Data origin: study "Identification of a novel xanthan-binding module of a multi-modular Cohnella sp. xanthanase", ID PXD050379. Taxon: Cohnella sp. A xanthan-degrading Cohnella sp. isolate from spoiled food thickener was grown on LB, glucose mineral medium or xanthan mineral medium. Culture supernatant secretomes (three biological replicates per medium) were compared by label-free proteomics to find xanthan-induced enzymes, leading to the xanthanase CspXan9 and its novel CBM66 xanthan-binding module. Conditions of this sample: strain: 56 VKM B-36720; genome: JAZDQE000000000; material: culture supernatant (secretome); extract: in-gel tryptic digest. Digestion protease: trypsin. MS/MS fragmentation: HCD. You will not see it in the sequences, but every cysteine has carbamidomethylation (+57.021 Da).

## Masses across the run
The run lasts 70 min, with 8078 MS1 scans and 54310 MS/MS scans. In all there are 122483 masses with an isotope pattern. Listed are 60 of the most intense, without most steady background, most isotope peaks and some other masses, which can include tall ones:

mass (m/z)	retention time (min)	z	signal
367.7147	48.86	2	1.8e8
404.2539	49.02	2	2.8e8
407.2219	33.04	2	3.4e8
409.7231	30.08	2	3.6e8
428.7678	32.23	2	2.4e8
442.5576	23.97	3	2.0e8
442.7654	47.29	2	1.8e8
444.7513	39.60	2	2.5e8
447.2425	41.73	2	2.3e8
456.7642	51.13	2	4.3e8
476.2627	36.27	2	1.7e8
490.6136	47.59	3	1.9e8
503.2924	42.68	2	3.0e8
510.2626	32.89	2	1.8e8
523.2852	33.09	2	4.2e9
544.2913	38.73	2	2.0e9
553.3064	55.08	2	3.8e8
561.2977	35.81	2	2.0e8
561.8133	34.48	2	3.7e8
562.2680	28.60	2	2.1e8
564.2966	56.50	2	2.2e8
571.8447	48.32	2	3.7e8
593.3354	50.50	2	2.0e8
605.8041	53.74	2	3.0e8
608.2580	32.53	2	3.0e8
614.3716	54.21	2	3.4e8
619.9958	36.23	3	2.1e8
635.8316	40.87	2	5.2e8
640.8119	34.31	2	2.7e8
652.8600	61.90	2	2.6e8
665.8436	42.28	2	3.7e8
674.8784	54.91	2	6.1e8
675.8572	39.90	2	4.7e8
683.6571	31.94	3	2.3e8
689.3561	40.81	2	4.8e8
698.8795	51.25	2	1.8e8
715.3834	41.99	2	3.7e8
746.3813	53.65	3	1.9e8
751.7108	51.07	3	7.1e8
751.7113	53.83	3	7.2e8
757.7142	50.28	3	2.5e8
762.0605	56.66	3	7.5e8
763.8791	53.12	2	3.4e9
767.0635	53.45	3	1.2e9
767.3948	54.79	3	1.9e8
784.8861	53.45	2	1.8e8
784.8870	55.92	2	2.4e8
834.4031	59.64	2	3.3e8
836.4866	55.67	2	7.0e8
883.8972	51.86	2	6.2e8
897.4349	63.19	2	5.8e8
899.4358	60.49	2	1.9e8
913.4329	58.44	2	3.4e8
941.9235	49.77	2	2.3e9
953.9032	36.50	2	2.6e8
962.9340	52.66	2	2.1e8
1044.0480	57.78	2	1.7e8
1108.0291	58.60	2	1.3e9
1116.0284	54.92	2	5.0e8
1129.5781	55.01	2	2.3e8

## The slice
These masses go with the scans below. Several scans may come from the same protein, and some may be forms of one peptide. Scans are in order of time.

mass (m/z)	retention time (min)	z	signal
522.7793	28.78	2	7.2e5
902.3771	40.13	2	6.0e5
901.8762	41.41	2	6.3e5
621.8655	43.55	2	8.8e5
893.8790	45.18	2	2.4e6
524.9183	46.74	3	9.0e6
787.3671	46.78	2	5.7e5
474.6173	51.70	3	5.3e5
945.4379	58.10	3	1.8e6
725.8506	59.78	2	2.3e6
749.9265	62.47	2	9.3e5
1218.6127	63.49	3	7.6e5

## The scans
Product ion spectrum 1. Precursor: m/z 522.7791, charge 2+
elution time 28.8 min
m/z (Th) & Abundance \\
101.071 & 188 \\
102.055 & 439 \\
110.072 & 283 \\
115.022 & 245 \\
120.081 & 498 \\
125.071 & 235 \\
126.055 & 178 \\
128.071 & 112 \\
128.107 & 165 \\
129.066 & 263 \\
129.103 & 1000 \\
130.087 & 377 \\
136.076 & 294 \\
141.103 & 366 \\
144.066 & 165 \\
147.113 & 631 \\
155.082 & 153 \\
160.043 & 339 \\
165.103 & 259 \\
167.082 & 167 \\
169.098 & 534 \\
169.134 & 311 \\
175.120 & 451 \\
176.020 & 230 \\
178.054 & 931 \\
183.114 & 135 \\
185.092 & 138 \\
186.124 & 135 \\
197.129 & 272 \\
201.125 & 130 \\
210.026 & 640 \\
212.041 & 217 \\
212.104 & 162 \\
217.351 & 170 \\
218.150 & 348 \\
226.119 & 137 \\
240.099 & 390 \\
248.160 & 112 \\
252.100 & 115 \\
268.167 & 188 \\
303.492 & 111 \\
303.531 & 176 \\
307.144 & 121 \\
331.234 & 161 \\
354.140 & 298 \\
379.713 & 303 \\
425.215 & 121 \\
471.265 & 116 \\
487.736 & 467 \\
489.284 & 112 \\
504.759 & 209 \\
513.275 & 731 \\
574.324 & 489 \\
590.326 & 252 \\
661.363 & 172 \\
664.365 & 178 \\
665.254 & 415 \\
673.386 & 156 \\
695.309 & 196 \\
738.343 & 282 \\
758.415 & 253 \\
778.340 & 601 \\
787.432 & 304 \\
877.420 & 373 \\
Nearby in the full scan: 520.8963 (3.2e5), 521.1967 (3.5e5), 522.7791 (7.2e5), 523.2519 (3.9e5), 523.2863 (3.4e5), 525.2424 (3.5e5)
Best candidate: QQNVDQLAK selected as M+1 (high)
Peak identities:
147.113: y1
218.150: y2
331.234: y3
574.324: y5
673.386: y6
787.432: y7
129.103: y1-H2O
130.087: y1-NH3
201.125: y2-NH3
240.099: b2-NH3
354.140: b3-NH3
695.309: b6-H2O
101.071: a1
513.275: precursor-H2O++

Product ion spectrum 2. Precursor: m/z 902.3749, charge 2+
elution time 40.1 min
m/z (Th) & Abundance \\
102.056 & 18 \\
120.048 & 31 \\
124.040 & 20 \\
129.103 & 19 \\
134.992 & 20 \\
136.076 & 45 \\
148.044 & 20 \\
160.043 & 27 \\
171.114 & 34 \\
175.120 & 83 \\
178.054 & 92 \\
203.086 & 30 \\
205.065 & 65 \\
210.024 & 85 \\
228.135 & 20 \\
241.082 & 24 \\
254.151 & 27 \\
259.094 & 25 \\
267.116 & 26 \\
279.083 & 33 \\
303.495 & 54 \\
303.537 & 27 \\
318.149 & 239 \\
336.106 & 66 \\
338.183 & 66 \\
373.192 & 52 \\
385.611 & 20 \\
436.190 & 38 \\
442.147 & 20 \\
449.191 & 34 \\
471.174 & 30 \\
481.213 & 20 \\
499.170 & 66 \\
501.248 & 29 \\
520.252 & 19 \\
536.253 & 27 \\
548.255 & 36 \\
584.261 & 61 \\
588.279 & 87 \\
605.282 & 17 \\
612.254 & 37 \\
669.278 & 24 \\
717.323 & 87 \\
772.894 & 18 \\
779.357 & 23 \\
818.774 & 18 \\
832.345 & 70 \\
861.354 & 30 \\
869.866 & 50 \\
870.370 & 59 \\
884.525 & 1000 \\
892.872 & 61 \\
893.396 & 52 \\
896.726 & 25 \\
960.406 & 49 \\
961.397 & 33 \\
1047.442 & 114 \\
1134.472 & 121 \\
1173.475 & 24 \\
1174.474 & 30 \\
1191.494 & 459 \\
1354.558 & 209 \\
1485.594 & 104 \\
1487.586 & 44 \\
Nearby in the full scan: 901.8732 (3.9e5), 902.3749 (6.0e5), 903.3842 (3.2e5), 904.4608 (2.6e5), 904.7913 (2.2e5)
Best candidate: IGM[Oxidation]MYGSSQDESYYR selected as M+1 (high)
Peak identities:
175.120: y1
338.183: y2
501.248: y3
588.279: y4
717.323: y5
832.345: y6
960.406: y7
1047.442: y8
1134.472: y9
1191.494: y10
1354.558: y11
1485.594: y12
171.114: b2
318.149: b3
449.191: b4
612.254: b5
669.278: b6
1173.475: y10-H2O
1174.474: y10-NH3
254.151: b3-CH4SO
548.255: b5-CH4SO
584.261: a5
892.872: precursor-H2O++
205.065: int. GM[Oxidation]
279.083: int. M[Oxidation]M
336.106: int. GM[Oxidation]M
442.147: int. M[Oxidation]MY
499.170: int. GM[Oxidation]MY
102.056: imm. E
136.076: imm. Y

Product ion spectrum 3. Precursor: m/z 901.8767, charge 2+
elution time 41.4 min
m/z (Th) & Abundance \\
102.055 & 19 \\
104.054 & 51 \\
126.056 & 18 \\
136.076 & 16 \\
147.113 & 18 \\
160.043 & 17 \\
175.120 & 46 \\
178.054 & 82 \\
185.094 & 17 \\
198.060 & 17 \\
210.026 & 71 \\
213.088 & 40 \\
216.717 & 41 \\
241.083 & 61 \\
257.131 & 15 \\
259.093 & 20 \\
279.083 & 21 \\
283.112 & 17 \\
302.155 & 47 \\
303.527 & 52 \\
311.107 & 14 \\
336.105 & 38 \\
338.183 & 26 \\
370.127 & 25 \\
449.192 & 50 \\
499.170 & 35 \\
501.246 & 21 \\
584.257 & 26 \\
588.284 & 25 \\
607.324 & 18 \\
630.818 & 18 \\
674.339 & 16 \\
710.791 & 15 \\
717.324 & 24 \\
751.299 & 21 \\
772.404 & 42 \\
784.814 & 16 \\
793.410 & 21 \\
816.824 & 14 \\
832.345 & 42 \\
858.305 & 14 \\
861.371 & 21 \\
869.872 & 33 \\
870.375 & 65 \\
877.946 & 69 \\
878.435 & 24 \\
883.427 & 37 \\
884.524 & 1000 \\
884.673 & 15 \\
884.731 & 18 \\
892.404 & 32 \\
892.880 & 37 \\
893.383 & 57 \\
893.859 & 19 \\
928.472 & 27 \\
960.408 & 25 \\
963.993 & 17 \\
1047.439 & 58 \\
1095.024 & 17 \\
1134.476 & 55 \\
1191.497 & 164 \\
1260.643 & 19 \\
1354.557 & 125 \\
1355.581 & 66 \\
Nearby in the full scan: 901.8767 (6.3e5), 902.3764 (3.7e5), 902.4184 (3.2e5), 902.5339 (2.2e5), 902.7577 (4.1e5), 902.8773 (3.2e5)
Best candidate: IGMM[Oxidation]YGSSQDESYYR (high)
Peak identities:
175.120: y1
338.183: y2
501.246: y3
588.284: y4
717.324: y5
832.345: y6
960.408: y7
1047.439: y8
1134.476: y9
1191.497: y10
1354.557: y11
751.299: y12++
816.824: y13++
302.155: b3
449.192: b4
869.872: precursor-CH4SO++
892.880: precursor-H2O++
336.105: int. GMM[Oxidation]
499.170: int. GMM[Oxidation]Y
102.055: imm. E
104.054: imm. M
136.076: imm. Y
870.375: precursor-CH4SO++ isotope
893.383: precursor-H2O++ isotope

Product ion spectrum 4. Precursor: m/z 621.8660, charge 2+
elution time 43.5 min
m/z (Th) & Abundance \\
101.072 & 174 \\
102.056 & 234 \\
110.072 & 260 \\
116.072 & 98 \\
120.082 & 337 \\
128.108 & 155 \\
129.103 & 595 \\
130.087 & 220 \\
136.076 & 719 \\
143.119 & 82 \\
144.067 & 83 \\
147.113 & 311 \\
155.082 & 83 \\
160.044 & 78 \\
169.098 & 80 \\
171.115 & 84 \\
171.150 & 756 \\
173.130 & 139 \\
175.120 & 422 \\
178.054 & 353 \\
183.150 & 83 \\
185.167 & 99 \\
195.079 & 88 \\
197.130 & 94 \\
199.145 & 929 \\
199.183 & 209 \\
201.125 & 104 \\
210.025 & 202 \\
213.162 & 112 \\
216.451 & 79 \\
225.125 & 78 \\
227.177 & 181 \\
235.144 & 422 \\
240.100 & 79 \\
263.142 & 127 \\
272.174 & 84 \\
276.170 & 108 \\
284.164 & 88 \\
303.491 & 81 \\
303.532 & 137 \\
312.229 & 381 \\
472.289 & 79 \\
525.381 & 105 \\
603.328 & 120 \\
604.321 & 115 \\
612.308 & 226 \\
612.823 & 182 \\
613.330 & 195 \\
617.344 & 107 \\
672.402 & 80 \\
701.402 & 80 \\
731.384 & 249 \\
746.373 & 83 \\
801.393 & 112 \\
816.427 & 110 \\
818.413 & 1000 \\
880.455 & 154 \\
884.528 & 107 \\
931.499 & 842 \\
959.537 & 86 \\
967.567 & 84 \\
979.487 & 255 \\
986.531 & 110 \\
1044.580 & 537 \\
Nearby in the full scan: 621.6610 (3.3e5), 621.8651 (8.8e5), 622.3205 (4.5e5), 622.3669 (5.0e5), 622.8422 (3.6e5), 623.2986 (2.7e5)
Best candidate: VVILSNNNLTR (high)
Peak identities:
175.120: y1
276.170: y2
617.344: y5
731.384: y6
818.413: y7
931.499: y8
1044.580: y9
199.145: b2
312.229: b3
967.567: b9
801.393: y7-NH3
171.150: a2

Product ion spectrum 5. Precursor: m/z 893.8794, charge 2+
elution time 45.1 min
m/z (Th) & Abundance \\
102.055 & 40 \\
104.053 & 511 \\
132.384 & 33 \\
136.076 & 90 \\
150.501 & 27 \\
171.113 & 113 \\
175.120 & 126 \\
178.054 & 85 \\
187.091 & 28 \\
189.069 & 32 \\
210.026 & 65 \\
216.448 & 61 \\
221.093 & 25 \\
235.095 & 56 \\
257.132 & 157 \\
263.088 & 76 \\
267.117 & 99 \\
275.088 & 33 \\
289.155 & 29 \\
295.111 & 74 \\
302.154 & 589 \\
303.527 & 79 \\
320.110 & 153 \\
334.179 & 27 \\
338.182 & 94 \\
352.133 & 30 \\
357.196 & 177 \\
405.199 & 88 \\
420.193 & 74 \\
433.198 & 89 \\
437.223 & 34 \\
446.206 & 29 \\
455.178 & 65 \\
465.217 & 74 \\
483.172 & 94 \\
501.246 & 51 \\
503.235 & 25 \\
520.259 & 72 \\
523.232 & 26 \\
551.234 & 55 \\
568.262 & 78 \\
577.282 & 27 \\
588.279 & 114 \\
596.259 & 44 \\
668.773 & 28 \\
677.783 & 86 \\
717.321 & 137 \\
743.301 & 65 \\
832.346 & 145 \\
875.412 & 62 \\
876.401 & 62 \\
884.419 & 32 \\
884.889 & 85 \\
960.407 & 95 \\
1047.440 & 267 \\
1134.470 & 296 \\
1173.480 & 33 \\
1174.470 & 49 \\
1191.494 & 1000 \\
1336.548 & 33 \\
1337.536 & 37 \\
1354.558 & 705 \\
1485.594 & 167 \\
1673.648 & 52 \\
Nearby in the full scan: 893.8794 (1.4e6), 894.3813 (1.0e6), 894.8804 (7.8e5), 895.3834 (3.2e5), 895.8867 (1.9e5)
Against scan 3, the neutral mass is about 15.99 Da lighter. Recurring here: that scan's y4, y5, y6, y7, y8, y9, y10 and y11. Moved by the same mass, divided by the ion's charge: scan 3's b4 to 433.198, y12++ to 743.301.
Best candidate: IGMMYGSSQDESYYR (high)
Peak identities:
175.120: y1
338.182: y2
501.246: y3
588.279: y4
717.321: y5
832.346: y6
960.407: y7
1047.440: y8
1134.470: y9
1191.494: y10
1354.558: y11
677.783: y11++
1485.594: y12
743.301: y12++
1673.648: y14
171.113: b2
302.154: b3
433.198: b4
596.259: b5
1173.480: y10-H2O
1174.470: y10-NH3
1336.548: y11-H2O
1337.536: y11-NH3
668.773: y11-H2O++
405.199: a4
568.262: a5
189.069: int. GM
221.093: int. YG
235.095: int. MM-CO
263.088: int. MM
267.117: int. MY-CO
295.111: int. MY
320.110: int. GMM
352.133: int. MYG
483.172: int. GMMY
102.055: imm. E
104.053: imm. M
136.076: imm. Y

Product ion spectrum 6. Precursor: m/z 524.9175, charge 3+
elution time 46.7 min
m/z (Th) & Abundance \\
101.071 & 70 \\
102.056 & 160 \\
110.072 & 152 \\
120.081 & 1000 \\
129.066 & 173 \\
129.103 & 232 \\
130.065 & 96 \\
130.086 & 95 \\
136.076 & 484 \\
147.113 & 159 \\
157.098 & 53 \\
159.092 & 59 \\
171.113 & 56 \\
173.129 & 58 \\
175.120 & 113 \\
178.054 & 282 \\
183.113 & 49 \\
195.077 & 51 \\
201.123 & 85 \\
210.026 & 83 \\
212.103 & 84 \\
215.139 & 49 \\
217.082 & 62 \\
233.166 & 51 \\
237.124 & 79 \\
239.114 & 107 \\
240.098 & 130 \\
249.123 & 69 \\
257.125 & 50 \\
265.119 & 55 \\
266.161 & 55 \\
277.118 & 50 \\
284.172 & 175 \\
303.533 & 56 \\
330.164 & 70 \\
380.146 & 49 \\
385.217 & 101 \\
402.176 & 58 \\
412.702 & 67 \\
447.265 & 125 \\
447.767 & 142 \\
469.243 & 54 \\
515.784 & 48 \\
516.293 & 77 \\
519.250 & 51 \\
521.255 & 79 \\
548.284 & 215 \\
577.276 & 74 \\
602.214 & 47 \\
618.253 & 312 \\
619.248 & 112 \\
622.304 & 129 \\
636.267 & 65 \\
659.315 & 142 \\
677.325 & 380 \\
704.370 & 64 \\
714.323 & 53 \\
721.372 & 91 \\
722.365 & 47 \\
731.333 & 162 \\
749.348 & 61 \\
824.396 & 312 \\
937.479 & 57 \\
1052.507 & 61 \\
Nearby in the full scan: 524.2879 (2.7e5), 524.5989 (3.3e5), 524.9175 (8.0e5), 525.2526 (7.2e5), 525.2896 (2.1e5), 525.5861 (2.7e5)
Best candidate: QQYTDLFEYTHK (high)
Peak identities:
147.113: y1
284.172: y2
385.217: y3
548.284: y4
677.325: y5
824.396: y6
412.702: y6++
937.479: y7
469.243: y7++
1052.507: y8
577.276: y9++
257.125: b2
636.267: b5
749.348: b6
129.103: y1-H2O
130.086: y1-NH3
266.161: y2-H2O
659.315: y5-H2O
330.164: y5-H2O++
714.323: y11-NH3++
239.114: b2-H2O
240.098: b2-NH3
402.176: b3-H2O
618.253: b5-H2O
731.333: b6-H2O
101.071: a1
217.082: int. TD
237.124: int. YT-CO
249.123: int. FE-CO
265.119: int. YT
277.118: int. FE
380.146: int. YTD
102.056: imm. E
110.072: imm. H
120.081: imm. F
136.076: imm. Y

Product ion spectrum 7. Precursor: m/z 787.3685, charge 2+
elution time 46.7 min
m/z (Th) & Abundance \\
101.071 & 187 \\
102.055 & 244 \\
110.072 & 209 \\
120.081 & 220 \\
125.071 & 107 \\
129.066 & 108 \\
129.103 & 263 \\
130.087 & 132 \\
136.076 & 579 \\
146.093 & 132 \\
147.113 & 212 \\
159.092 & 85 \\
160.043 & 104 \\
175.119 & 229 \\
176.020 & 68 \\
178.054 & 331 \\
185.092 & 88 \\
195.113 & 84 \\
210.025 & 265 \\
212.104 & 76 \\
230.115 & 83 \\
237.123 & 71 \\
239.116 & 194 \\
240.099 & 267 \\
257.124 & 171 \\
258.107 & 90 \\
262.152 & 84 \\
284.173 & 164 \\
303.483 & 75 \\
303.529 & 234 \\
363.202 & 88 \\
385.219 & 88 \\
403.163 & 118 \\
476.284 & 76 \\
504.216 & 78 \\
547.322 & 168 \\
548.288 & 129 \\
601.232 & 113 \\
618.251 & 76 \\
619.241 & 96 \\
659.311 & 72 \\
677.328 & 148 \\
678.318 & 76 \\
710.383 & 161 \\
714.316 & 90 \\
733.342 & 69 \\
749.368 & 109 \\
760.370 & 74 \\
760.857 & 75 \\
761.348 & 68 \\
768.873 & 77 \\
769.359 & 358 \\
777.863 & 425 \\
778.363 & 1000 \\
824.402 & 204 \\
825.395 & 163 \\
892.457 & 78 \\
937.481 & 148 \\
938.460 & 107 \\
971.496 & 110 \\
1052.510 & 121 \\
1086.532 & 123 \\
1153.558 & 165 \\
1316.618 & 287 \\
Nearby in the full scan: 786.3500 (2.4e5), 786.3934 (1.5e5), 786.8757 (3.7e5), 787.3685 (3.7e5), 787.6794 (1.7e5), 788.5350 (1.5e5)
Best candidate: QQYTDLFEYTHK selected as M+1 (fairly high)
Peak identities:
147.113: y1
284.173: y2
385.219: y3
548.288: y4
677.328: y5
824.402: y6
937.481: y7
1052.510: y8
1153.558: y9
1316.618: y10
257.124: b2
129.103: y1-H2O
130.087: y1-NH3
659.311: y5-H2O
239.116: b2-H2O
240.099: b2-NH3
403.163: b3-NH3
504.216: b4-NH3
618.251: b5-H2O
619.241: b5-NH3
101.071: a1
777.863: precursor-H2O++
778.363: precursor-NH3++
102.055: imm. E
110.072: imm. H
120.081: imm. F
136.076: imm. Y

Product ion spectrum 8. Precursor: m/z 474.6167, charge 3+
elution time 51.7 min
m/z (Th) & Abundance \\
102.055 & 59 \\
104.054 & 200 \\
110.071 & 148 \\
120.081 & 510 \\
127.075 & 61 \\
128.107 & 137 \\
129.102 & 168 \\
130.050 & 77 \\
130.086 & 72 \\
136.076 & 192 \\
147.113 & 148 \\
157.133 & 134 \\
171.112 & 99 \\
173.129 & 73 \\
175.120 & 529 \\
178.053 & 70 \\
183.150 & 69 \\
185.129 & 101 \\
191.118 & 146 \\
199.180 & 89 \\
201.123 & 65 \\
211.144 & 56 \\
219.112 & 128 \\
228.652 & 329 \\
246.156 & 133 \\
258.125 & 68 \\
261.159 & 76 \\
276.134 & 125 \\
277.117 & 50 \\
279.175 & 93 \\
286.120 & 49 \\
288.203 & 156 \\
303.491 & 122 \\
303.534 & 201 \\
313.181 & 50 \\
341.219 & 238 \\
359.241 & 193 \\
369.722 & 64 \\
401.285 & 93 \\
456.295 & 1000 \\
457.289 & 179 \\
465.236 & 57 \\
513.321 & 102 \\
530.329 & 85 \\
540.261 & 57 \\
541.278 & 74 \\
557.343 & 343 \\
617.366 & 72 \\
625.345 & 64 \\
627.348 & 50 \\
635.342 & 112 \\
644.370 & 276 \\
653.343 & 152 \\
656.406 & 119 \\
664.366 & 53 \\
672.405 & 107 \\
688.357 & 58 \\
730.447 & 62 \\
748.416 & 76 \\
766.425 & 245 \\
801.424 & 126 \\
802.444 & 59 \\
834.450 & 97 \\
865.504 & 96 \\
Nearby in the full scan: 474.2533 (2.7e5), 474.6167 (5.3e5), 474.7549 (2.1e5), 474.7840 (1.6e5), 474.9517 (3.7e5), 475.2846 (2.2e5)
Best candidate: MGLHTILVTPIAR (high)
Peak identities:
175.120: y1
246.156: y2
359.241: y3
456.295: y4
228.652: y4++
557.343: y5
279.175: y5++
656.406: y6
540.261: b5
653.343: b6
766.425: b7
865.504: b8
635.342: b6-H2O
748.416: b7-H2O
157.133: int. IA-CO
171.112: int. GL
173.129: int. VT-CO
183.150: int. PI-CO
185.129: int. IA
201.123: int. VT
211.144: int. PI
104.054: imm. M
110.071: imm. H

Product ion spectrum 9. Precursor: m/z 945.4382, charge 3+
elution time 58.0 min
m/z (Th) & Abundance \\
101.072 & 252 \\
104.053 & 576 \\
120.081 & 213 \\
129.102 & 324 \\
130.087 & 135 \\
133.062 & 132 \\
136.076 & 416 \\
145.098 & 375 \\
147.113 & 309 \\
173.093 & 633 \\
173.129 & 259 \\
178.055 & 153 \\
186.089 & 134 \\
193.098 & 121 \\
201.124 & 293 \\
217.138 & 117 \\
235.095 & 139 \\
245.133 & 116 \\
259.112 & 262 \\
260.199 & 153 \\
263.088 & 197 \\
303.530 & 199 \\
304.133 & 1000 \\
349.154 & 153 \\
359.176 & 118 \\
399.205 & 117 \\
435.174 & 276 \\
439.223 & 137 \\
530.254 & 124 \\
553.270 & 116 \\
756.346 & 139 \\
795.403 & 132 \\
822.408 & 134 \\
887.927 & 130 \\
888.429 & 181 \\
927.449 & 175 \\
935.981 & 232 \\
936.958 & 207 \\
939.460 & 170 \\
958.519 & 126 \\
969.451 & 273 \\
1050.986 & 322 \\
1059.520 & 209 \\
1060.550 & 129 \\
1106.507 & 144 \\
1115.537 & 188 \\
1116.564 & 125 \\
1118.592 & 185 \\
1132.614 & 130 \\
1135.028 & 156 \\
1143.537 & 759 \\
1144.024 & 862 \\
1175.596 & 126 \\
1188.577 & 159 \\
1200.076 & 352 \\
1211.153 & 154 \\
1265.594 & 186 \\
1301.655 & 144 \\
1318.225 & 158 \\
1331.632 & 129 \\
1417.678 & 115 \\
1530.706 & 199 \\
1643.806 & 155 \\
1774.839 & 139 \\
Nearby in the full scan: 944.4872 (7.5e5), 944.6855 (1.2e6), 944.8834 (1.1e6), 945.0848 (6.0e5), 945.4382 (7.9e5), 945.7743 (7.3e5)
Best candidate: MAMVLGQYYMLNDLETYNKNYEK selected as M+3 (fairly high)
Peak identities:
147.113: y1
439.223: y3
553.270: y4
795.403: y6
1059.520: y8
530.254: y8++
1188.577: y9
1301.655: y10
1643.806: y13
822.408: y13++
1774.839: y14
887.927: y14++
969.451: y15++
1050.986: y16++
1143.537: y18++
1200.076: y19++
1530.706: b13
129.102: y1-H2O
130.087: y1-NH3
1106.507: y17-NH3++
1135.028: y18-NH3++
349.154: int. GQY
359.176: int. MLN
101.072: imm. Q
104.053: imm. M
136.076: imm. Y
888.429: y14++ isotope

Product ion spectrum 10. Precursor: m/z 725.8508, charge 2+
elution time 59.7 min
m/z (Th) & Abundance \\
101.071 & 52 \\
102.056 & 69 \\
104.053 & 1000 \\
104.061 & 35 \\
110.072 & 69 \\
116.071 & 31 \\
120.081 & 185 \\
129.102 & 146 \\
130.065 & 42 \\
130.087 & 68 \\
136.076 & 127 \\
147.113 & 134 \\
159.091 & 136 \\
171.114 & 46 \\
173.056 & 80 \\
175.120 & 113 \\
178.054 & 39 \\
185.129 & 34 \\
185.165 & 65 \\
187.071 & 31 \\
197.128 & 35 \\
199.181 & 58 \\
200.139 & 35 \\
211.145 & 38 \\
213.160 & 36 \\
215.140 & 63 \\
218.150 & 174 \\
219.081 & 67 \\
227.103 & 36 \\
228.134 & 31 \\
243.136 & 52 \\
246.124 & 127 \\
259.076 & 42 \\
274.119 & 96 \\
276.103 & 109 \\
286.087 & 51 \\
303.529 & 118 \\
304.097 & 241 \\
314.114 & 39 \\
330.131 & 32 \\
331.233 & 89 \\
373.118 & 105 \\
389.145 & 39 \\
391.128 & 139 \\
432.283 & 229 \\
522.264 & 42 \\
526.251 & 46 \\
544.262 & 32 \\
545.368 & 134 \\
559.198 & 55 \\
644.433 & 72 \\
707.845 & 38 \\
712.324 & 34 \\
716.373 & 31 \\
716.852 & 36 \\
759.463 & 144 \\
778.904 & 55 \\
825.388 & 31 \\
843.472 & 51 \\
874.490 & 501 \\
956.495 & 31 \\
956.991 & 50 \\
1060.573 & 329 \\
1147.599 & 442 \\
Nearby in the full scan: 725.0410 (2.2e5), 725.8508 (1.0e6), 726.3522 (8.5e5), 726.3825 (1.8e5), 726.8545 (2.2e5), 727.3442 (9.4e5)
Best candidate: DGMSWDDVITLAK (high)
Peak identities:
147.113: y1
218.150: y2
331.233: y3
432.283: y4
545.368: y5
644.433: y6
759.463: y7
874.490: y8
1060.573: y9
1147.599: y10
173.056: b2
304.097: b3
391.128: b4
129.102: y1-H2O
130.087: y1-NH3
200.139: y2-H2O
286.087: b3-H2O
373.118: b4-H2O
559.198: b5-H2O
276.103: a3
185.129: int. LA
185.165: int. VI-CO
197.128: int. IT-H2O
213.160: int. VI
215.140: int. IT
219.081: int. MS
246.124: int. SW-CO
274.119: int. SW
330.131: int. DDV
389.145: int. SWD
104.053: imm. M
159.091: imm. W

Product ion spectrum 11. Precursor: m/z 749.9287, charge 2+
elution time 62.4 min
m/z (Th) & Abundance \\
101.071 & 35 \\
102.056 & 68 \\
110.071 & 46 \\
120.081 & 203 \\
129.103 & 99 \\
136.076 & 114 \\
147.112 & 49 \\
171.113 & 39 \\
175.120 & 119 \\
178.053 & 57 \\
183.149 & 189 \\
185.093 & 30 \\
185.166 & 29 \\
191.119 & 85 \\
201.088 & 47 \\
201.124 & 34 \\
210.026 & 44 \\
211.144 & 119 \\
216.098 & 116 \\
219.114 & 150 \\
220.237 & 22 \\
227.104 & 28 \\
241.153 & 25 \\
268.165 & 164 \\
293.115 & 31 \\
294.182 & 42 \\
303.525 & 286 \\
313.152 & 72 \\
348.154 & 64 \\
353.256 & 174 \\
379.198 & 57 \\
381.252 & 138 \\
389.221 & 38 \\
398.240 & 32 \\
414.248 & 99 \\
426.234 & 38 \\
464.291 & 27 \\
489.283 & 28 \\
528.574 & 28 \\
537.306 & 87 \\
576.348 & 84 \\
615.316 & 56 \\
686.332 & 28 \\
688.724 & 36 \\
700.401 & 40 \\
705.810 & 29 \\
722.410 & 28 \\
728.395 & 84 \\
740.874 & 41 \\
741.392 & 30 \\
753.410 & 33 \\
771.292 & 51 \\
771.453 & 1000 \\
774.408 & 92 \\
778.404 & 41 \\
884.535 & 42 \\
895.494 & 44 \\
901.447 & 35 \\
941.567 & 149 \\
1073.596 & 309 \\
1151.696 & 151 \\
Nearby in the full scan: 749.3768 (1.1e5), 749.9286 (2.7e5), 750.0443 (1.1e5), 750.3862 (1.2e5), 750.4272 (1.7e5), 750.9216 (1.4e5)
Best candidate: FAEPLGIPFIPAAR (high)
Peak identities:
175.120: y1
414.248: y4
771.453: y7
884.535: y8
941.567: y9
1151.696: y11
576.348: y11++
219.114: b2
348.154: b3
615.316: b6
728.395: b7
191.119: a2
700.401: a7
171.113: int. LG
183.149: int. PL-CO
201.088: int. AE
211.144: int. PL
227.104: int. EP
268.165: int. PLG
381.252: int. PLGI
102.056: imm. E
120.081: imm. F

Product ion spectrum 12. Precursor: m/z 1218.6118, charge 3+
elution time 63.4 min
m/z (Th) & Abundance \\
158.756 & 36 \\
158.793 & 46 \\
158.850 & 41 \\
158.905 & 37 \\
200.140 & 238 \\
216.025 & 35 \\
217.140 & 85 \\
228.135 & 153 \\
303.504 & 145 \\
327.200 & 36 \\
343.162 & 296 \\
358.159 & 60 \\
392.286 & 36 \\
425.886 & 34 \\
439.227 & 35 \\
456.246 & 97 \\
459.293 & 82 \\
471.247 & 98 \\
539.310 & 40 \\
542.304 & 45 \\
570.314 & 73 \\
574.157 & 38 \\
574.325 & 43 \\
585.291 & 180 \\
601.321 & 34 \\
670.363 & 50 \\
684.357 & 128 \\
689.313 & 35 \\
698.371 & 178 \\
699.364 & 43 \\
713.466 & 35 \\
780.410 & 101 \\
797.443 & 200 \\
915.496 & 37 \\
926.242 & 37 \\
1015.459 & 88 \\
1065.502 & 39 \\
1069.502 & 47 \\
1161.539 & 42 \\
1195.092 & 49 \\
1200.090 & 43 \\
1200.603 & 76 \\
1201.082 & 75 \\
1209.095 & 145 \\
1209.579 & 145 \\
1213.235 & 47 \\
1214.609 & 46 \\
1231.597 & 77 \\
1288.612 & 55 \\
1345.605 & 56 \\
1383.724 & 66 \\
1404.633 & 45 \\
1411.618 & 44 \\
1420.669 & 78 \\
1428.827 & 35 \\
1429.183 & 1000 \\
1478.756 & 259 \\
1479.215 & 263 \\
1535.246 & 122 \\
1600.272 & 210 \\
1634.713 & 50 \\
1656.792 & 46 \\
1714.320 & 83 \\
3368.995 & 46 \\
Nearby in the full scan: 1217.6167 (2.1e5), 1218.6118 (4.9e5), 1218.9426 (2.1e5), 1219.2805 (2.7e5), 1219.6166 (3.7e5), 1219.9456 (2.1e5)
Best candidate: NIDIELVPAIDWTEQ[Deamidated]QFEQPDKQQNVDQLAK (very low); NIDIELVPAIDWTEQQ[Deamidated]FEQPDKQQNVDQLAK (very low); NIDIELVPAIDWTEQQFEQ[Deamidated]PDKQQNVDQLAK (very low)
Peak identities (first sequence):
459.293: y4
574.325: y5
915.496: y8
1383.724: y12
1288.612: y21++
1429.183: y24++
1535.246: y26++
228.135: b2
343.162: b3
456.246: b4
585.291: b5
698.371: b6
797.443: b7
1420.669: y24-NH3++
439.227: b4-NH3
780.410: b7-NH3
200.140: a2
358.159: int. DIE
471.247: int. IDIE

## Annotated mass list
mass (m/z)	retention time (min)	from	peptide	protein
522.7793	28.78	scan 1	QQNVDQLAK selected as M+1	Extracellular solute-binding protein (A0ABT6TIH9)
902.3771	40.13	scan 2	IGM[Oxidation]MYGSSQDESYYR selected as M+1	Extracellular solute-binding protein (A0ABT6TIH9)
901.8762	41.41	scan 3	IGMM[Oxidation]YGSSQDESYYR	Extracellular solute-binding protein (A0ABT6TIH9)
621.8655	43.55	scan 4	VVILSNNNLTR	YqeG family HAD IIIA-type phosphatase (A0ABT6TIQ4)
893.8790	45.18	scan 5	IGMMYGSSQDESYYR	Extracellular solute-binding protein (A0ABT6TIH9)
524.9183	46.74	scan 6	QQYTDLFEYTHK	Extracellular solute-binding protein (A0ABT6TIH9)
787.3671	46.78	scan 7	QQYTDLFEYTHK selected as M+1	Extracellular solute-binding protein (A0ABT6TIH9)
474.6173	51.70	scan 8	MGLHTILVTPIAR	YqeG family HAD IIIA-type phosphatase (A0ABT6TIQ4)
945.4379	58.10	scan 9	MAMVLGQYYMLNDLETYNKNYEK selected as M+3	Extracellular solute-binding protein (A0ABT6TIH9)
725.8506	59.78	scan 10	DGMSWDDVITLAK	Extracellular solute-binding protein (A0ABT6TIH9)
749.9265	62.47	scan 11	FAEPLGIPFIPAAR	YqeG family HAD IIIA-type phosphatase (A0ABT6TIQ4)
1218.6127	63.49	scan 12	NIDIELVPAIDWTEQ[Deamidated]QFEQPDKQQNVDQLAK (site uncertain)	Extracellular solute-binding protein (A0ABT6TIH9)

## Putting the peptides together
- Scans 1, 2, 3, 5, 6, 7, 9, 10 and 12: 6 peptides of Extracellular solute-binding protein (KB449_16175, A0ABT6TIH9, Cohnella hashimotonis). These scans cover residues 45-102, 195-207 and 317-339 of its 516 residues.
- Scans 4, 8 and 11: 3 peptides of YqeG family HAD IIIA-type phosphatase (KB449_17195, A0ABT6TIQ4, Cohnella hashimotonis). These scans cover residues 64-74, 78-91 and 129-141 of its 174 residues.